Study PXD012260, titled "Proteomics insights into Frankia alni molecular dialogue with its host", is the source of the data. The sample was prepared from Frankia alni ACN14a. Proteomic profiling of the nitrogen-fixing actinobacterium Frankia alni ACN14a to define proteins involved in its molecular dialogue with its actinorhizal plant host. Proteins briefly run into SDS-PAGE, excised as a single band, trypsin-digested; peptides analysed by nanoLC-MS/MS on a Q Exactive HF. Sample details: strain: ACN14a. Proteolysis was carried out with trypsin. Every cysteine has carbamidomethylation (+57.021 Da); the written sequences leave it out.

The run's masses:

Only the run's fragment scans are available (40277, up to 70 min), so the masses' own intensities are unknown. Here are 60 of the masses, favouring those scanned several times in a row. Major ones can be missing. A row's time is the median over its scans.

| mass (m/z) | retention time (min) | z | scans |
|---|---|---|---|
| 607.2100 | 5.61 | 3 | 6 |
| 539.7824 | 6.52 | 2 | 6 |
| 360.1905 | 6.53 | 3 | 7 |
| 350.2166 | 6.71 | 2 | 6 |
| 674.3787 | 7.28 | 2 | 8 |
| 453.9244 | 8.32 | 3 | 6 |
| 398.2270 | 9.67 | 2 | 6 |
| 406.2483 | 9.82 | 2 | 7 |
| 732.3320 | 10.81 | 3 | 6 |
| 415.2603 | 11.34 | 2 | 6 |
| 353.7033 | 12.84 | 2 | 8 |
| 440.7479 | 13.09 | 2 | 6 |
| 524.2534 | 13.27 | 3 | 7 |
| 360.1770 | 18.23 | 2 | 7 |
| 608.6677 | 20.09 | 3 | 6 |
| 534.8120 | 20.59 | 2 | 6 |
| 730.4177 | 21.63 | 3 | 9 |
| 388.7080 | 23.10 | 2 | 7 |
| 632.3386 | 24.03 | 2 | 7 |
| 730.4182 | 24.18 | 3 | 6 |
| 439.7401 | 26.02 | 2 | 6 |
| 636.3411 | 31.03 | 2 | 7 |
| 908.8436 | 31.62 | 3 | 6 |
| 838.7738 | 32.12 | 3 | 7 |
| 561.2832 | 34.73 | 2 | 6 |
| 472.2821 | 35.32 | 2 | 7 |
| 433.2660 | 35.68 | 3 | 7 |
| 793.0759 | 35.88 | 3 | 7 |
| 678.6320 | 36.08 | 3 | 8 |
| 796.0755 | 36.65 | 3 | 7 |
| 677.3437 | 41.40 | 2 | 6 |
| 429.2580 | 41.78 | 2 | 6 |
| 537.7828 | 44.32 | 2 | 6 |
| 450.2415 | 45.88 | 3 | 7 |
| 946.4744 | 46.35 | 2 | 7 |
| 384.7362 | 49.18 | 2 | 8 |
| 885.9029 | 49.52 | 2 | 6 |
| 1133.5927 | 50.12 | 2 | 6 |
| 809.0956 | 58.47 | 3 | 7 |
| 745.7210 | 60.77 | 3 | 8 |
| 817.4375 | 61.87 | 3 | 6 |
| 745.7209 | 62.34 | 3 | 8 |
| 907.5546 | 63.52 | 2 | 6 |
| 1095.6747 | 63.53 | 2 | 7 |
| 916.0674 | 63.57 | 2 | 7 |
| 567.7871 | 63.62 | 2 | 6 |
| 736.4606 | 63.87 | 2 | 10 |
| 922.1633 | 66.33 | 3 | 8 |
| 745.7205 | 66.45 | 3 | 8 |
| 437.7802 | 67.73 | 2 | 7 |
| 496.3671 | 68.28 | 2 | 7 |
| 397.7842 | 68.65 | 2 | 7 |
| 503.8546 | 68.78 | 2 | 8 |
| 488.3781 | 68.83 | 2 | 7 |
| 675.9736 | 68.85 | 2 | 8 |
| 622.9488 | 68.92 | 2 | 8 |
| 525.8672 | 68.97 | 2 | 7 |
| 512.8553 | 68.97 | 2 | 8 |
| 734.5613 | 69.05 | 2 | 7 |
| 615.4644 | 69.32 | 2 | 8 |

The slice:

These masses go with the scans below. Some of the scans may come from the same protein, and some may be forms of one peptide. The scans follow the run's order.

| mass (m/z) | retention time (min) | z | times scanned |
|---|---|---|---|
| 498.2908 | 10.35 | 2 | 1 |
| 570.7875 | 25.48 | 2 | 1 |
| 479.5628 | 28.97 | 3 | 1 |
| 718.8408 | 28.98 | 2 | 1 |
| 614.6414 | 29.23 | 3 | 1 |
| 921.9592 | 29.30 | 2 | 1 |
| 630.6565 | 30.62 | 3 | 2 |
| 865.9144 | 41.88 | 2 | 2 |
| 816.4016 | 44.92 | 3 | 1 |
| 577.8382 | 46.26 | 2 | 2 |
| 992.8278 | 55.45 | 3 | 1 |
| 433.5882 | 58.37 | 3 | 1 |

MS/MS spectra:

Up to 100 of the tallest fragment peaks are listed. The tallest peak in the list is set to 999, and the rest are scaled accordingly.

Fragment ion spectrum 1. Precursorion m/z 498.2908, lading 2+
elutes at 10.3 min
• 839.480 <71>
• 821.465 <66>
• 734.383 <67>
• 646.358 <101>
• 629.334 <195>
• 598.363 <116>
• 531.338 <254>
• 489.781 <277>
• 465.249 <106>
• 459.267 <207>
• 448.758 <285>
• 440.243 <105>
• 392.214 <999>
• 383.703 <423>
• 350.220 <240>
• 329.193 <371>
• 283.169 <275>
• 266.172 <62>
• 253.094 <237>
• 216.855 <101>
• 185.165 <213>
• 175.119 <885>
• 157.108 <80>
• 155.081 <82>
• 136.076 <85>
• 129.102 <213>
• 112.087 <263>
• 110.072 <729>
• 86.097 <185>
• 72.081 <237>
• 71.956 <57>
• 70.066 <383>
Possible peptides:
- VLHDISRR - near certain
From: Acyl-CoA dehydrogenase (FRAAL3056, Q0RLA5)
Peak assignments: V immonium at 72.081, L/I immonium at 86.097, H immonium at 110.072, R-NH3 immonium at 112.087, y1-H2O at 157.108, y1 at 175.119, a2 at 185.165, int HD at 253.094, y4++ at 266.172, b3 at 350.220, y6-NH3++ at 383.703, y6++ at 392.214, y7-NH3++ at 440.243, y7++ at 448.758, b4 at 465.249, parent-NH3++ at 489.781, y4 at 531.338, y5-NH3 at 629.334, y5 at 646.358, b7 at 821.465

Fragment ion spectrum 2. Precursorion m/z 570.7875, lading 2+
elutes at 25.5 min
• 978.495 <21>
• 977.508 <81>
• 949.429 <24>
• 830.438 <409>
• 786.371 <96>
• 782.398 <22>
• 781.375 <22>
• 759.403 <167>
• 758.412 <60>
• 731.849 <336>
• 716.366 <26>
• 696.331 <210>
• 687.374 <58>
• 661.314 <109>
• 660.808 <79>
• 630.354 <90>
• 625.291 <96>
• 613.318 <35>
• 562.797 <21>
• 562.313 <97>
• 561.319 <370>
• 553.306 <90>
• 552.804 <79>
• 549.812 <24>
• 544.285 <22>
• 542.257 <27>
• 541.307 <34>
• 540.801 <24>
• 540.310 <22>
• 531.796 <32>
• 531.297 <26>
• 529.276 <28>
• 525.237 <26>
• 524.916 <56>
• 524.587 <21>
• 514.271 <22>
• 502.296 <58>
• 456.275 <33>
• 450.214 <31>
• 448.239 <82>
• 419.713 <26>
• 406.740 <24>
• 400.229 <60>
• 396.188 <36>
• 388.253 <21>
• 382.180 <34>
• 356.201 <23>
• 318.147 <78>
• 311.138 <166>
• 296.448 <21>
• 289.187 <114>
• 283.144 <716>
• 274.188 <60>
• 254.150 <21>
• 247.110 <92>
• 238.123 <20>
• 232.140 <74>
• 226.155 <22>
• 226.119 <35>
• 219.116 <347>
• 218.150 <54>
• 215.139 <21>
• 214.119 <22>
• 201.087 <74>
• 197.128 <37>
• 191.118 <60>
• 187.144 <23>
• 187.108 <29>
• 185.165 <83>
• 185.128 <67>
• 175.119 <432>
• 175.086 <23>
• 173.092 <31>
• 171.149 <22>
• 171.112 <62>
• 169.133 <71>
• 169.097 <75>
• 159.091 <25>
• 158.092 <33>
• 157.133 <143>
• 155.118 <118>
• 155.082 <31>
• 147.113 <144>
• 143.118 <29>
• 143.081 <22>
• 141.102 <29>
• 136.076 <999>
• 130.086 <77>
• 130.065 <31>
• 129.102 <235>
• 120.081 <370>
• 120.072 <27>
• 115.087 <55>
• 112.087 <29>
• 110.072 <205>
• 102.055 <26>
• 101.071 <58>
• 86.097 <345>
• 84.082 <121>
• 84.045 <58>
Possible peptides:
- YFAEQNVAAK - near certain
From: Cation-transporting ATPase (FRAAL4310, Q0RHS1)
Peak assignments: E-H2O immonium at 84.045, K-NH3 immonium at 84.082, Q immonium at 101.071, E immonium at 102.055, F immonium at 120.081, y1-H2O at 129.102, y1-NH3 at 130.086, Y immonium at 136.076, y1 at 147.113, y2 at 218.150, a2 at 283.144, y3 at 289.187, b2 at 311.138, b3 at 382.180, y4 at 388.253, y5 at 502.296, y6 at 630.354, y7 at 759.403, y8 at 830.438, y9 at 977.508

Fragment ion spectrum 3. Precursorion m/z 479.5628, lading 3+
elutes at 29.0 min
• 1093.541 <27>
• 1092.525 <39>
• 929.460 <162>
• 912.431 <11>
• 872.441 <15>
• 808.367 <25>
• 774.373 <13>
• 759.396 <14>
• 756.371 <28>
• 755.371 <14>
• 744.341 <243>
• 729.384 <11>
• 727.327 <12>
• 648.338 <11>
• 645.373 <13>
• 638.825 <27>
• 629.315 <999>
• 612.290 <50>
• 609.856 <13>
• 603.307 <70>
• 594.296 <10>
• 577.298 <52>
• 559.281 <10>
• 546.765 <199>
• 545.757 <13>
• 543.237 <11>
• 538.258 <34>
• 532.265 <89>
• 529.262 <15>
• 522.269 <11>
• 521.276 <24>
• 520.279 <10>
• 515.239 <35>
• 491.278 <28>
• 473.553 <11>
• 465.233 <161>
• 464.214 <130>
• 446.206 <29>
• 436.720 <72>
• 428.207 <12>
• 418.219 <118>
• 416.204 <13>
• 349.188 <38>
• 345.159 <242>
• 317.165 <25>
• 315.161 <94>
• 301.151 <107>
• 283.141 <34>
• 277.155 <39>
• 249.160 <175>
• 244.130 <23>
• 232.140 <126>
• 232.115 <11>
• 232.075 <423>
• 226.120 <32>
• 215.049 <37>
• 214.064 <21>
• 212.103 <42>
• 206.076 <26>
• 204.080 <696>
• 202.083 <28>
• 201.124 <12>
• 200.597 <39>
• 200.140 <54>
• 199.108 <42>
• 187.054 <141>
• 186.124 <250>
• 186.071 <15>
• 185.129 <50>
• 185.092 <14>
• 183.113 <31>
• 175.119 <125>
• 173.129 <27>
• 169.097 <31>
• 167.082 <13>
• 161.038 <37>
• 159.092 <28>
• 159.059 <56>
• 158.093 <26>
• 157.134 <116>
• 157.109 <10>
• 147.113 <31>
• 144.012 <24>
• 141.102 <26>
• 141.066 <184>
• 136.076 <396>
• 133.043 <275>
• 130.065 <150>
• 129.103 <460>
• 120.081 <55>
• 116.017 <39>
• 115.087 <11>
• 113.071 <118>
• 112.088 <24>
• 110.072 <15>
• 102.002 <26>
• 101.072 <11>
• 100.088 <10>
Possible peptides:
- CALYGKDPNWGR - near certain
From: Arginine biosynthesis bifunctional protein ArgJ (argJ, Q0RFA7)
Peak assignments: R-NH3 immonium at 112.088, a1 at 133.043, Y immonium at 136.076, y1-H2O at 157.109, int AL-CO at 157.134, y1-NH3 at 158.093, W immonium at 159.092, y1 at 175.119, int AL at 185.129, int GK at 186.124, a2 at 204.080, int PN at 212.103, b2-H2O at 214.064, b2 at 232.075, y2 at 232.140, int KD at 244.130, int LY-CO at 249.160, int LY at 277.155, int GKD at 301.151, y5++ at 315.161, a3 at 317.165, b3 at 345.159, int YGK at 349.188, y3 at 418.219, y7-NH3++ at 428.207, y7++ at 436.720, int YGKD at 464.214, y8++ at 465.233, y4-NH3 at 515.239, y4 at 532.265, y9++ at 546.765, y10-H2O++ at 594.296, y10++ at 603.307, y5-NH3 at 612.290, y5 at 629.315, y11++ at 638.825, y6 at 744.341, b7 at 808.367, y7 at 872.441, y8-NH3 at 912.431, y8 at 929.460, y9 at 1092.525

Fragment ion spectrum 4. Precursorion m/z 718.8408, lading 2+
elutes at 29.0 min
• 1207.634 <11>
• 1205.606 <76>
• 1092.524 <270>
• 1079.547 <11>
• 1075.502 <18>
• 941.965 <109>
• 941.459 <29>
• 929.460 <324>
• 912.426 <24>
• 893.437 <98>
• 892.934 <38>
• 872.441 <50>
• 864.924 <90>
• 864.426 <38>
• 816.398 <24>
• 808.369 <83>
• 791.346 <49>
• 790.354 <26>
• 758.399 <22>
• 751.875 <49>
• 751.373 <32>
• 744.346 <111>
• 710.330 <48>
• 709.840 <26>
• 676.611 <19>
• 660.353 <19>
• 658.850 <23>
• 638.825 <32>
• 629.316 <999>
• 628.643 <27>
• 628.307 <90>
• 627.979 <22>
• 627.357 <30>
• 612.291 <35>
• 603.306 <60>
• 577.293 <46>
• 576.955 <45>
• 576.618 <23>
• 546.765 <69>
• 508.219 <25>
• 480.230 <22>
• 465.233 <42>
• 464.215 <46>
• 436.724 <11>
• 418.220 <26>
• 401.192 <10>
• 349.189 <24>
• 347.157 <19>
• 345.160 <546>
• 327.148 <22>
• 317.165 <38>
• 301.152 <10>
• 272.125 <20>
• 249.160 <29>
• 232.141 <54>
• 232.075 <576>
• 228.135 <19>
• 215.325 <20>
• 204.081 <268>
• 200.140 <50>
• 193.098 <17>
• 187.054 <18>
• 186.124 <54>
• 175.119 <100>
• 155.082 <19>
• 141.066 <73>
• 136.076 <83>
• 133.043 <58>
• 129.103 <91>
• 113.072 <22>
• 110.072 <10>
The same neutral mass as scan 3, in a different charge state and at about the same time. The peaks in common include that scan's y7, y7++, y8, y8++, y9, y9++, y10++ and y11++.
Possible peptides:
- CALYGKDPNWGR - near certain
From: Arginine biosynthesis bifunctional protein ArgJ (argJ, Q0RFA7)
Peak assignments: a1 at 133.043, Y immonium at 136.076, y1 at 175.119, int GK at 186.124, a2 at 204.081, b2 at 232.075, y2 at 232.141, int GKD at 301.152, a3 at 317.165, b3-H2O at 327.148, b3 at 345.160, int YGK at 349.189, y3-NH3 at 401.192, y3 at 418.220, y7++ at 436.724, int YGKD at 464.215, y8++ at 465.233, a4 at 480.230, b4 at 508.219, y9++ at 546.765, y10++ at 603.306, y5-NH3 at 612.291, y5 at 629.316, y11++ at 638.825, parent-H2O++ at 709.840, parent-NH3++ at 710.330, y6 at 744.346, b7-H2O at 790.354, b7-NH3 at 791.346, b7 at 808.369, y7 at 872.441, y8-NH3 at 912.426, y8 at 929.460, y9-NH3 at 1075.502, y9 at 1092.524, y10 at 1205.606

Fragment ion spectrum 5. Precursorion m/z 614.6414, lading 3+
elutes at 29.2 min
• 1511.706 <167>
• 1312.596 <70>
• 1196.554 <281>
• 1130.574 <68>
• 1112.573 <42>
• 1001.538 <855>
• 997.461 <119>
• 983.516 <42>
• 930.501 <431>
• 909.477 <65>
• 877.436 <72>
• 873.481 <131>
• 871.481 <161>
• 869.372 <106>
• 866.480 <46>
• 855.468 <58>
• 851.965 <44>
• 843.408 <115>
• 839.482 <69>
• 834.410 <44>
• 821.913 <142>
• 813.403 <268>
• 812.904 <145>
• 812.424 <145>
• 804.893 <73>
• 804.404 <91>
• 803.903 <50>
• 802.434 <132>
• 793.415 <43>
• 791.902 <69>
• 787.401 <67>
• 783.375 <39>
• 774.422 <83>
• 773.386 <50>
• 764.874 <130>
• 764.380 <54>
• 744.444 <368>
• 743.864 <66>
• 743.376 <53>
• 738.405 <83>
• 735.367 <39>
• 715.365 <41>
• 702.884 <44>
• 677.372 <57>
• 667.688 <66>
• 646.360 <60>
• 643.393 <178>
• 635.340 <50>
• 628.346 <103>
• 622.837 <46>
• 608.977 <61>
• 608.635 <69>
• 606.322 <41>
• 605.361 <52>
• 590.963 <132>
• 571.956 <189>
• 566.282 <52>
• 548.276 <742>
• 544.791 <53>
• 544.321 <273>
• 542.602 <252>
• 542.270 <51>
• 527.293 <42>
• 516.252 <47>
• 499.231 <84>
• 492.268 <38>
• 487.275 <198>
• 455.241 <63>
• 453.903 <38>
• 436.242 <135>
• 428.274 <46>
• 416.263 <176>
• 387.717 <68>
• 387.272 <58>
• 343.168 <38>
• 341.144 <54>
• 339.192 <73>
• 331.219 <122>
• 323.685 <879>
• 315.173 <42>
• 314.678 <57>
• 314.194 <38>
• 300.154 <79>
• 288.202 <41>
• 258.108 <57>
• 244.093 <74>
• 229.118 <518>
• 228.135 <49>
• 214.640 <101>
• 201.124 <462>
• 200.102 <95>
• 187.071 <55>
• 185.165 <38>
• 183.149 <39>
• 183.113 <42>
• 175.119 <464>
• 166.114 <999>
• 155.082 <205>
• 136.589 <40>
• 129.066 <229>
Possible peptides:
- AGAPGEDRDLVDLSDRR - near certain
From: Arginine biosynthesis bifunctional protein ArgJ (argJ, Q0RFA7)
Peak assignments: b2 at 129.066, y2++ at 166.114, y1 at 175.119, b3 at 200.102, y2-NH3 at 314.194, y5-H2O++ at 314.678, y5-NH3++ at 315.173, y5++ at 323.685, y2 at 331.219, y8++ at 487.275, y4-NH3 at 516.252, y9++ at 544.791, y14+++ at 548.276, y15+++ at 571.956, y16+++ at 590.963, parent-H2O+++ at 608.635, parent-NH3+++ at 608.977, y10++ at 622.837, y5-H2O at 628.346, y5 at 646.360, y6-H2O at 743.376, y13-H2O++ at 764.380, y13-NH3++ at 764.874, y13++ at 773.386, y14-H2O++ at 812.904, y14-NH3++ at 813.403, y14++ at 821.913, b16++ at 834.410, b9 at 869.372, y16-NH3++ at 877.436, b12 at 1196.554, b15 at 1511.706

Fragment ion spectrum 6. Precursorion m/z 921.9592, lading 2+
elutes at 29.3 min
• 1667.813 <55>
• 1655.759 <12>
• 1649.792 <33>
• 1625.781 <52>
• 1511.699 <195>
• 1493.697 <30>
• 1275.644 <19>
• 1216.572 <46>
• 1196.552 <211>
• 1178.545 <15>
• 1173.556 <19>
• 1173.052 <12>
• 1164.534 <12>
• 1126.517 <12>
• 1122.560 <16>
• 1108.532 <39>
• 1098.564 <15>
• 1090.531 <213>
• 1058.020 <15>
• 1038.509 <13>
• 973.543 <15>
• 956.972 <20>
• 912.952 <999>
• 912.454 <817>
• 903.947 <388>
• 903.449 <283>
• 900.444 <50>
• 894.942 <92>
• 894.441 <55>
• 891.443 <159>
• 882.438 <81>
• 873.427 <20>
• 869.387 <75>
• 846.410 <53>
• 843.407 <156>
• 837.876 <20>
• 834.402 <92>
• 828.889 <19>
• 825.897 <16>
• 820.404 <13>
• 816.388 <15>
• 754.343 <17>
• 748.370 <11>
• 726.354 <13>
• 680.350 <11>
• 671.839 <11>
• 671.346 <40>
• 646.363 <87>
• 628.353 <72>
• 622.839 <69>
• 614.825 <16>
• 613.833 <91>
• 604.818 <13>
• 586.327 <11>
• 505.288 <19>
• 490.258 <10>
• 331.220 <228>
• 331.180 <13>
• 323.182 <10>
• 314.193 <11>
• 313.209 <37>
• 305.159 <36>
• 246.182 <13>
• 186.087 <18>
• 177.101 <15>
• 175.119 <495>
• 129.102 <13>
Possible peptides:
- AGAPGEDRDLVDLSDRR picked at isotope +1 - very likely
From: Arginine biosynthesis bifunctional protein ArgJ (argJ, Q0RFA7)
Peak assignments: y1 at 175.119, y2-H2O at 313.209, y2-NH3 at 314.193, y2 at 331.220, y10-H2O++ at 613.833, y10++ at 622.839, y5-H2O at 628.353, y5 at 646.363, y11-H2O++ at 671.346, y11-NH3++ at 671.839, y11++ at 680.350, a8 at 726.354, b8 at 754.343, b16-NH3++ at 825.897, b16++ at 834.402, parent-H2O++ at 912.454, parent-NH3++ at 912.952, y8 at 973.543, b12-H2O at 1178.545, b12 at 1196.552, b15-H2O at 1493.697, b15 at 1511.699, y14-NH3 at 1625.781, b16-H2O at 1649.792, b16 at 1667.813

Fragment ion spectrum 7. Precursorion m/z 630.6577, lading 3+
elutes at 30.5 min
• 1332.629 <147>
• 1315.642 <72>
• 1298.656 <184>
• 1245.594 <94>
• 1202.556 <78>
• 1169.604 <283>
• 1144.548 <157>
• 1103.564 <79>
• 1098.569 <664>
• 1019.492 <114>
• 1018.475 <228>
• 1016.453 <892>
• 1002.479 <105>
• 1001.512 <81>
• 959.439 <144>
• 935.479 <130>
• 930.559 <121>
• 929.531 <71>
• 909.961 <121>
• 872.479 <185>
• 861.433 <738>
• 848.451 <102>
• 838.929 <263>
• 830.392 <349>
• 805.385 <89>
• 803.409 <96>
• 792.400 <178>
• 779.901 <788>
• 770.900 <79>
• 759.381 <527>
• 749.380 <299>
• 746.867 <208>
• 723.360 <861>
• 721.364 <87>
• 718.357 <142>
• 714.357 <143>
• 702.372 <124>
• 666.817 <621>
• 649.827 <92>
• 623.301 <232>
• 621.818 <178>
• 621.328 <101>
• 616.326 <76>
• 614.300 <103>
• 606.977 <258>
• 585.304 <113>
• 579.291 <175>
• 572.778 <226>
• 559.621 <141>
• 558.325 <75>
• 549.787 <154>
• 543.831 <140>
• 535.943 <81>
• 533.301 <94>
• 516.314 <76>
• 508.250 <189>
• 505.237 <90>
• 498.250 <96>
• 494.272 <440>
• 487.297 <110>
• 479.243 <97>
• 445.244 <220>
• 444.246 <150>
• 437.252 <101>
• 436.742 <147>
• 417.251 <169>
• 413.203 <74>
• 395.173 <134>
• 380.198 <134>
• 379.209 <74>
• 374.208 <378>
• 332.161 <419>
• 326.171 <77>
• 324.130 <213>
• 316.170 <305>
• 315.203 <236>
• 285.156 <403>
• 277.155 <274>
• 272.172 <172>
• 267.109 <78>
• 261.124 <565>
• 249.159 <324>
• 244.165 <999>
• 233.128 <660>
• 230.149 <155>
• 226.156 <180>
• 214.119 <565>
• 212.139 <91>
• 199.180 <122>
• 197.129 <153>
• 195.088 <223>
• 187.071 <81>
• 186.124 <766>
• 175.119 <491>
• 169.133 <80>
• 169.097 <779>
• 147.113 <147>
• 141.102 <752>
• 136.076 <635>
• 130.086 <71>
Possible peptides:
- NVALGHEAPELGAHGYVR - near certain
From: Acyl-CoA dehydrogenase (FRAAL3056, Q0RLA5)
Peak assignments: Y immonium at 136.076, y1 at 175.119, a2 at 186.124, b2 at 214.119, b3 at 285.156, y5++ at 316.170, int GHE at 324.130, int ALGH at 379.209, y7++ at 380.198, y8++ at 436.742, y3 at 437.252, y4 at 494.272, y15+++ at 535.943, y10++ at 549.787, y16+++ at 559.621, y11++ at 585.304, y5-NH3 at 614.300, y12++ at 649.827, y6 at 702.372, y13++ at 718.357, b7 at 721.364, y14++ at 746.867, y7 at 759.381, b8 at 792.400, y15++ at 803.409, y16++ at 838.929, y8 at 872.479, y9 at 1001.512, y10 at 1098.569, y11 at 1169.604, y12 at 1298.656
Likely interfering peptide: APYLLSTKGEAEGEEAPK, charge 3, m/z 630.66; its peaks: y1 at 147.113, b2 at 169.097, y2 at 244.165, y3 at 315.203, b3 at 332.161, y4 at 444.246, b4 at 445.244, b5 at 558.325, y8 at 830.392, y10 at 1016.453, y11 at 1144.548, y12 at 1245.594, y13 at 1332.629

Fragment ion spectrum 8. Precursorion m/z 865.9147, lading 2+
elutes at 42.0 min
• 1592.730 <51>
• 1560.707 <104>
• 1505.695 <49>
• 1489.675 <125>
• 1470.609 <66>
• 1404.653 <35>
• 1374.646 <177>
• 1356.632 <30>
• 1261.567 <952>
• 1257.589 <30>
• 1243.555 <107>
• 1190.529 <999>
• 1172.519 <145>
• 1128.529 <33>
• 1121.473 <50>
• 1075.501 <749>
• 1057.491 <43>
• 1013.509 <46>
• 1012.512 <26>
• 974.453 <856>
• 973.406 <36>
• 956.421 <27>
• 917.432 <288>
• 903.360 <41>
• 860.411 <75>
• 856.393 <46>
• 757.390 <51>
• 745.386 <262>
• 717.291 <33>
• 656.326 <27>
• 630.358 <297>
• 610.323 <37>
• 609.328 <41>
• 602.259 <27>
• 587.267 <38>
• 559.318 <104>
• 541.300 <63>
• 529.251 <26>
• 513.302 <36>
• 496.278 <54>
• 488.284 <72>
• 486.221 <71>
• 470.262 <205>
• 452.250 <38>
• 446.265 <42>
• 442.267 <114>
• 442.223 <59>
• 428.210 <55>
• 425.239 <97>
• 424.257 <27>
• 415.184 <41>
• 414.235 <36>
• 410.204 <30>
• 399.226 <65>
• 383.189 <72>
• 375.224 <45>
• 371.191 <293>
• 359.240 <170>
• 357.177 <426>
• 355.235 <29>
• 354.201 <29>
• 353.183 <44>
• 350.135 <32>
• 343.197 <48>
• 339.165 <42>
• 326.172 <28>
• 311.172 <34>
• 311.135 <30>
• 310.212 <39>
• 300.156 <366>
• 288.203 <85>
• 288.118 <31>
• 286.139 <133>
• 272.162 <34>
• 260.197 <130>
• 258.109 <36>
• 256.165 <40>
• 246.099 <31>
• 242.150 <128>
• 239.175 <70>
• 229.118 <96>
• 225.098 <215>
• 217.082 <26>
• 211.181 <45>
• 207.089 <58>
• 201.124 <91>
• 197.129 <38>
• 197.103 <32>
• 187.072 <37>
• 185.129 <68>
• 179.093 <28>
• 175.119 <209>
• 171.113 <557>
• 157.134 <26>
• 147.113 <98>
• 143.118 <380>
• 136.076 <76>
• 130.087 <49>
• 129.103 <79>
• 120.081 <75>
Possible peptides:
- AVADLADTGGDDAAEAIR - near certain
From: Arginine biosynthesis bifunctional protein ArgJ (argJ, Q0RFA7)
Peak assignments: a2 at 143.118, int LA-CO at 157.134, b2 at 171.113, y1 at 175.119, int LA at 185.129, int AD at 187.072, int DL-CO at 201.124, int DT at 217.082, int DL at 229.118, b3 at 242.150, int DAA at 258.109, int VAD at 286.139, int ADT at 288.118, y2 at 288.203, int ADL at 300.156, b4-H2O at 339.165, b4 at 357.177, y3 at 359.240, int ADLA at 371.191, int VADL at 399.226, int DLAD at 415.184, a5 at 442.267, b5-H2O at 452.250, b5 at 470.262, y4 at 488.284, a6 at 513.302, y11-H2O++ at 529.251, b6 at 541.300, y5 at 559.318, y6 at 630.358, b7 at 656.326, y7 at 745.386, y8 at 860.411, y9 at 917.432, y10 at 974.453, y11-H2O at 1057.491, y11 at 1075.501, y12 at 1190.529, b14 at 1243.555, y13 at 1261.567, y14-H2O at 1356.632, y14 at 1374.646, y15 at 1489.675, y16 at 1560.707

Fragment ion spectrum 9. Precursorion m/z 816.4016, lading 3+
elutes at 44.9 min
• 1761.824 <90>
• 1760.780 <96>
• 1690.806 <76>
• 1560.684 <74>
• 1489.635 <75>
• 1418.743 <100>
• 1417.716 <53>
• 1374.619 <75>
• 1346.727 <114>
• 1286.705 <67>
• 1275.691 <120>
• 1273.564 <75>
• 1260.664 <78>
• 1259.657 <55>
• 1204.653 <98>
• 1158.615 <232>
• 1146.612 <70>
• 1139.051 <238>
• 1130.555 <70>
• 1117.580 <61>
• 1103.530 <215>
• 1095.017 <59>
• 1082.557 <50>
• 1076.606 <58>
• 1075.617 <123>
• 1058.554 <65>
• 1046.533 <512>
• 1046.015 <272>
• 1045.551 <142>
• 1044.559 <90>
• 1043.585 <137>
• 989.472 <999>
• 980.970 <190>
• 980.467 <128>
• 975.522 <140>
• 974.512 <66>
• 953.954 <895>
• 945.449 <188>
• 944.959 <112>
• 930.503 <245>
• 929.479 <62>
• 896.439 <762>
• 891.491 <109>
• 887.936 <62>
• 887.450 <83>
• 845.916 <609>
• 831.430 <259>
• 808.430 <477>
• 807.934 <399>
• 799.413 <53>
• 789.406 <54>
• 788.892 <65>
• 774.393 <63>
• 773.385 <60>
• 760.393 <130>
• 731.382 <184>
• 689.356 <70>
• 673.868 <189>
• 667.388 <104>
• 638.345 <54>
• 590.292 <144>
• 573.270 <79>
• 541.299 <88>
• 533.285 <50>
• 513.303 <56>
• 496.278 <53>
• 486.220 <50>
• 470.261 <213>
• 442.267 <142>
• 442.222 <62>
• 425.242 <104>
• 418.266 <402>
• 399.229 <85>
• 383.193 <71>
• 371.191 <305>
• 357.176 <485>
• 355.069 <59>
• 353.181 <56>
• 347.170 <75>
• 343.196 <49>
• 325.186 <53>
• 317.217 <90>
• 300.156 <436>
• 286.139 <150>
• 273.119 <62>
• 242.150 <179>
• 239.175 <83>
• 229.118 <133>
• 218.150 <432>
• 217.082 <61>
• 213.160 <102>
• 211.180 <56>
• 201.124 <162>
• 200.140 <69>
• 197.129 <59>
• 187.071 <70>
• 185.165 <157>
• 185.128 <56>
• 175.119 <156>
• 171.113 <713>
Compared with scan 8, this peptide measures about 716.37 Da heavier. Shared peaks include that scan's b2, b3, b4, b5 and b6. Moved by the same mass: scan 8's y1 to 891.491 (y8 here), y3 to 1075.617 (y10 here), y4 to 1204.653 (y11 here), y5 to 1275.691 (y12 here), y6 to 1346.727 (y13 here).
Possible peptides:
- AVADLADTGGDDAAEAIRTTDTVAK - near certain
From: Arginine biosynthesis bifunctional protein ArgJ (argJ, Q0RFA7)
Peak assignments: b2 at 171.113, int LA at 185.128, int AD at 187.071, y2-H2O at 200.140, y2-NH3 at 201.124, int DT at 217.082, y2 at 218.150, int DL at 229.118, b3 at 242.150, int VAD at 286.139, int ADL at 300.156, y3 at 317.217, b4 at 357.176, int ADLA at 371.191, y4 at 418.266, a5 at 442.267, b5 at 470.261, a6 at 513.303, b6 at 541.299, y12++ at 638.345, y13++ at 673.868, y14++ at 731.382, y15++ at 788.892, y17++ at 845.916, y8 at 891.491, y18++ at 896.439, y19-NH3++ at 945.449, y19++ at 953.954, y20-H2O++ at 980.467, y20-H2O++ isotope at 980.970, y20++ at 989.472, y21++ at 1046.015, y10 at 1075.617, y22-NH3++ at 1095.017, y22++ at 1103.530, y23++ at 1139.051, y11 at 1204.653, y12 at 1275.691, y13 at 1346.727

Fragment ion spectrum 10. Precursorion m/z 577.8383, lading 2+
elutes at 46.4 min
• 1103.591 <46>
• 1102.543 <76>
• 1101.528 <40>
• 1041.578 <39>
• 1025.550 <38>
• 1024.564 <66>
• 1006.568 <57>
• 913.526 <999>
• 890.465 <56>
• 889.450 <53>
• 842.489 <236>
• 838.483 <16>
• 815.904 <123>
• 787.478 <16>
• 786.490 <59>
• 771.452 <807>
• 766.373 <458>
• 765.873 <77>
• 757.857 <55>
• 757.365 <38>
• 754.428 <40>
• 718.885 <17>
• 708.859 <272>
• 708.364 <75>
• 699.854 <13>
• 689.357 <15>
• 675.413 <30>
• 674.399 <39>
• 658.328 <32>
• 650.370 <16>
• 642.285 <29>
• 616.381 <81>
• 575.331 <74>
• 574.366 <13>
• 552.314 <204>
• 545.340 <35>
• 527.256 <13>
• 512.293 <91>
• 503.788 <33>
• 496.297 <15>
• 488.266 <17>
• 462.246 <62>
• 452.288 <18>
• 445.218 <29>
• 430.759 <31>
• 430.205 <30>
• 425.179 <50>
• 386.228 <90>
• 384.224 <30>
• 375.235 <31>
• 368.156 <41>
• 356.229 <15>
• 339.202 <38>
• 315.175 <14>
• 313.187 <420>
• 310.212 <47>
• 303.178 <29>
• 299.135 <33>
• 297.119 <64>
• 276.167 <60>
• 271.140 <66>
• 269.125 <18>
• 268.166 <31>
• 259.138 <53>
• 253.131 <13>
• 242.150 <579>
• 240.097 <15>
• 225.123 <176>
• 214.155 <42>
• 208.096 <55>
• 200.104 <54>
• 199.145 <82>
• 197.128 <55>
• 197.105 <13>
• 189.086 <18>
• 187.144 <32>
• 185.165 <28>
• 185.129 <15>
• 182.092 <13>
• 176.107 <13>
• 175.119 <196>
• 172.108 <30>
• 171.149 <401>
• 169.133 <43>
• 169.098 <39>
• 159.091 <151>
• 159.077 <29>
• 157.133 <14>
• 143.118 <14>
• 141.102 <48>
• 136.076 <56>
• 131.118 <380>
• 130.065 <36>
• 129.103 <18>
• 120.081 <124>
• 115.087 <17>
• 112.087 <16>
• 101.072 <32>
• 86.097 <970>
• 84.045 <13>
Possible peptides:
- IQAAPVLWTR - near certain
From: Arginine biosynthesis bifunctional protein ArgJ (argJ, Q0RFA7)
Peak assignments: Q-NH3 immonium at 84.045, L/I immonium at 86.097, Q immonium at 101.072, R-NH3 immonium at 112.087, int AP-CO at 141.102, W immonium at 159.091, int AP at 169.098, int PV-CO at 169.133, int QA-CO at 172.108, y1 at 175.119, int PV at 197.128, int QA at 200.104, a2 at 214.155, b2-NH3 at 225.123, b2 at 242.150, y2-NH3 at 259.138, int APV at 268.166, int QAA at 271.140, y2 at 276.167, int PVL at 310.212, b3 at 313.187, int AAPV at 339.202, a4 at 356.229, b4 at 384.224, y6++ at 386.228, y3-NH3 at 445.218, y3 at 462.246, y9-H2O++ at 512.293, y4 at 575.331, y5 at 674.399, b7-H2O at 675.413, y6-NH3 at 754.428, y6 at 771.452, y7 at 842.489, y8 at 913.526, y9-NH3 at 1024.564, y9 at 1041.578

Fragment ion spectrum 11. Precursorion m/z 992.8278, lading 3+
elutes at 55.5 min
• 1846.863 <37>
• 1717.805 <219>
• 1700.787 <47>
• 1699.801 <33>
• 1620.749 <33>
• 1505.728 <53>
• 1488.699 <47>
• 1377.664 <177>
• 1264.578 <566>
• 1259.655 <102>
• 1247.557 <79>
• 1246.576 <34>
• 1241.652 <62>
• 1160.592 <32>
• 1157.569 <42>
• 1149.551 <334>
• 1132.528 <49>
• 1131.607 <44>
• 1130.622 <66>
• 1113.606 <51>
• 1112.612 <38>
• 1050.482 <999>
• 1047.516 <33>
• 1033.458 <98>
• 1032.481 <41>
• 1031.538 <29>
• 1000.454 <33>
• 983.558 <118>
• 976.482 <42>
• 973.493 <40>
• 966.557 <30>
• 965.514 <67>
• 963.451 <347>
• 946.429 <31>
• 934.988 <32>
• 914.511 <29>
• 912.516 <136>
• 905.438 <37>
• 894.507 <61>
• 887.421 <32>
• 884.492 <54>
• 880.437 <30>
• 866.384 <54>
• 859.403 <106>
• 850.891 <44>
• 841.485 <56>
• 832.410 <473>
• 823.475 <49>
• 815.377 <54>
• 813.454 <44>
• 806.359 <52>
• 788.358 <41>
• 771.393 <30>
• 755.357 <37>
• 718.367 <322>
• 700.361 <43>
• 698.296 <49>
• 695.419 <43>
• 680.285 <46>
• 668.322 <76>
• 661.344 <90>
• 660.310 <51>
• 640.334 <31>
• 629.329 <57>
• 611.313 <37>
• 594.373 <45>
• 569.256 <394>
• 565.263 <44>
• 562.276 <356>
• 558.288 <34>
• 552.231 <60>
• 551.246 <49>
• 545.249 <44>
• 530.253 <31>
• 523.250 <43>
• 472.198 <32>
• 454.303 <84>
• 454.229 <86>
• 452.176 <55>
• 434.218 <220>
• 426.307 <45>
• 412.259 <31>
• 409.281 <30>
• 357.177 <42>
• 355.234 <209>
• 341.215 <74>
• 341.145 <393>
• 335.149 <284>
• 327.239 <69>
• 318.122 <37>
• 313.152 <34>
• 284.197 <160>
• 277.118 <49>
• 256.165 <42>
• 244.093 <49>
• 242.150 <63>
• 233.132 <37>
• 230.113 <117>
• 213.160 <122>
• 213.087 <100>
Possible peptides:
- VLAAVGTTQAAFEPDQLDVSMNGVQVCR - near certain
From: Arginine biosynthesis bifunctional protein ArgJ (argJ, Q0RFA7)
Peak assignments: int PD at 213.087, b2 at 213.160, int TQ at 230.113, int QL at 242.150, int DQ at 244.093, int LAA at 256.165, int FE at 277.118, b3 at 284.197, y2-NH3 at 318.122, a4 at 327.239, y2 at 335.149, int PDQ at 341.145, b4 at 355.234, int DQL at 357.177, a5 at 426.307, y3 at 434.218, int PDQL at 454.229, b5 at 454.303, y4-NH3 at 545.249, y4 at 562.276, int PDQLD at 569.256, y5 at 661.344, int PDQLDV at 668.322, y6 at 718.367, y7-NH3 at 815.377, b9-H2O at 823.475, y7 at 832.410, b9 at 841.485, y15-NH3++ at 850.891, y15++ at 859.403, b10-H2O at 894.507, b10 at 912.516, y8-NH3 at 946.429, y8 at 963.451, b11 at 983.558, y9-H2O at 1032.481, y9-NH3 at 1033.458, y9 at 1050.482, b12-H2O at 1112.612, b12-H2O isotope at 1113.606, b12 at 1130.622, y20++ at 1132.528, y10 at 1149.551, b13-H2O at 1241.652, y11-H2O at 1246.576, y11-NH3 at 1247.557, b13 at 1259.655, y11 at 1264.578, y12 at 1377.664, y13-NH3 at 1488.699, y13 at 1505.728, y14 at 1620.749, y15-H2O at 1699.801, y15-NH3 at 1700.787, y15 at 1717.805

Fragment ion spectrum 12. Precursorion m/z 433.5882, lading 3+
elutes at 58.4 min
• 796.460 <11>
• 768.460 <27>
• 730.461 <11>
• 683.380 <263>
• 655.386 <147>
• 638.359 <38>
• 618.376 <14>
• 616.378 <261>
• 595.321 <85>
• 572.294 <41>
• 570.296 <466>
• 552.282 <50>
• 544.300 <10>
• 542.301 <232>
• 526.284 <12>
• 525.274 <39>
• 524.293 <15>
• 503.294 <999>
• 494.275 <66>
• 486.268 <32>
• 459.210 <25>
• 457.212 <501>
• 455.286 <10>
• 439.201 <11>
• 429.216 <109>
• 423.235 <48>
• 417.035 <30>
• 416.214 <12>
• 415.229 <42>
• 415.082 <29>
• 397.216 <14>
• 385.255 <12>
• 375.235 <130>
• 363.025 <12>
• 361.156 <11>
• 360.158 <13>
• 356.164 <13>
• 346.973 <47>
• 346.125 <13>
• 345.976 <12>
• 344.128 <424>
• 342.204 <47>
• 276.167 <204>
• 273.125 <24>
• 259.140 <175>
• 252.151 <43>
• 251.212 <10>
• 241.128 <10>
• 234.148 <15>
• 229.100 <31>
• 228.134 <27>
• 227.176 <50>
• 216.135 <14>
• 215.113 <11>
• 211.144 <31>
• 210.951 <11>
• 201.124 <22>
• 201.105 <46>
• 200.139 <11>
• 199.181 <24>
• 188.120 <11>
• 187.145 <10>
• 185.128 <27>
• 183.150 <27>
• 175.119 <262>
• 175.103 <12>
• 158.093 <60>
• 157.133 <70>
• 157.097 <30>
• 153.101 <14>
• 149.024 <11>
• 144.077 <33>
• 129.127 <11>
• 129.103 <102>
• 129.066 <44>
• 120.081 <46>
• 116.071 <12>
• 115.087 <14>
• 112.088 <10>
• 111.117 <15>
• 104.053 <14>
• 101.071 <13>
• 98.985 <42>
Possible peptides:
- LPMDILLAGVTR - near certain
From: Arginine biosynthesis bifunctional protein ArgJ (argJ, Q0RFA7)
Peak assignments: int AG-CO at 101.071, M immonium at 104.053, R-NH3 immonium at 112.088, int AG at 129.066, int GV-CO at 129.103, int GV at 157.097, int LA-CO at 157.133, y1-NH3 at 158.093, y1 at 175.119, a2 at 183.150, int LA at 185.128, y3++ at 188.120, int IL-CO at 199.181, int PM-CO at 201.105, int VT at 201.124, b2 at 211.144, int IL at 227.176, int AGV at 228.134, int PM at 229.100, y5++ at 252.151, y2-NH3 at 259.140, y2 at 276.167, int DIL at 342.204, int PMD at 344.128, int MDI at 360.158, y3 at 375.235, y4-NH3 at 415.229, a4 at 429.216, b4-H2O at 439.201, int DILL at 455.286, b4 at 457.212, y5-NH3 at 486.268, y5 at 503.294, a5 at 542.301, b5-H2O at 552.282, b5 at 570.296, y6 at 616.378, a6 at 655.386, b6 at 683.380, b7 at 796.460

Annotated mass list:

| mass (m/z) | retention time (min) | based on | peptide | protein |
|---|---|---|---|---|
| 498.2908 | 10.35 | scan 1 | VLHDISRR | Acyl-CoA dehydrogenase (Q0RLA5) |
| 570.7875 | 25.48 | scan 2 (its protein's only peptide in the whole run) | YFAEQNVAAK | Cation-transporting ATPase (Q0RHS1) (rests on one peptide) |
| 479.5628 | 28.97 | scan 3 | CALYGKDPNWGR | argJ |
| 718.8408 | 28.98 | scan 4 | CALYGKDPNWGR | argJ |
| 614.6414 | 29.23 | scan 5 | AGAPGEDRDLVDLSDRR | argJ |
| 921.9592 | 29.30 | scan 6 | AGAPGEDRDLVDLSDRR picked at isotope +1 | argJ |
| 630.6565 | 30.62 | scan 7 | NVALGHEAPELGAHGYVR | Acyl-CoA dehydrogenase (Q0RLA5) |
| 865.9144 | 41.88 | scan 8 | AVADLADTGGDDAAEAIR | argJ |
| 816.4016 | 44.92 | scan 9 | AVADLADTGGDDAAEAIRTTDTVAK | argJ |
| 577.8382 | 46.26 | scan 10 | IQAAPVLWTR | argJ |
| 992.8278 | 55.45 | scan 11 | VLAAVGTTQAAFEPDQLDVSMNGVQVCR | argJ |
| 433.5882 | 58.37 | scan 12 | LPMDILLAGVTR | argJ |

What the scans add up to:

- Scans 1 and 7: 2 peptides of Acyl-CoA dehydrogenase (FRAAL3056, Q0RLA5). These scans cover residues 210-227 and 343-350 of its 447 residues.
- Scans 3, 4, 5, 6, 8, 9, 10, 11 and 12: 7 peptides of Arginine biosynthesis bifunctional protein ArgJ (argJ, Q0RFA7). These scans cover residues 47-56, 116-152 and 296-352 of its 386 residues.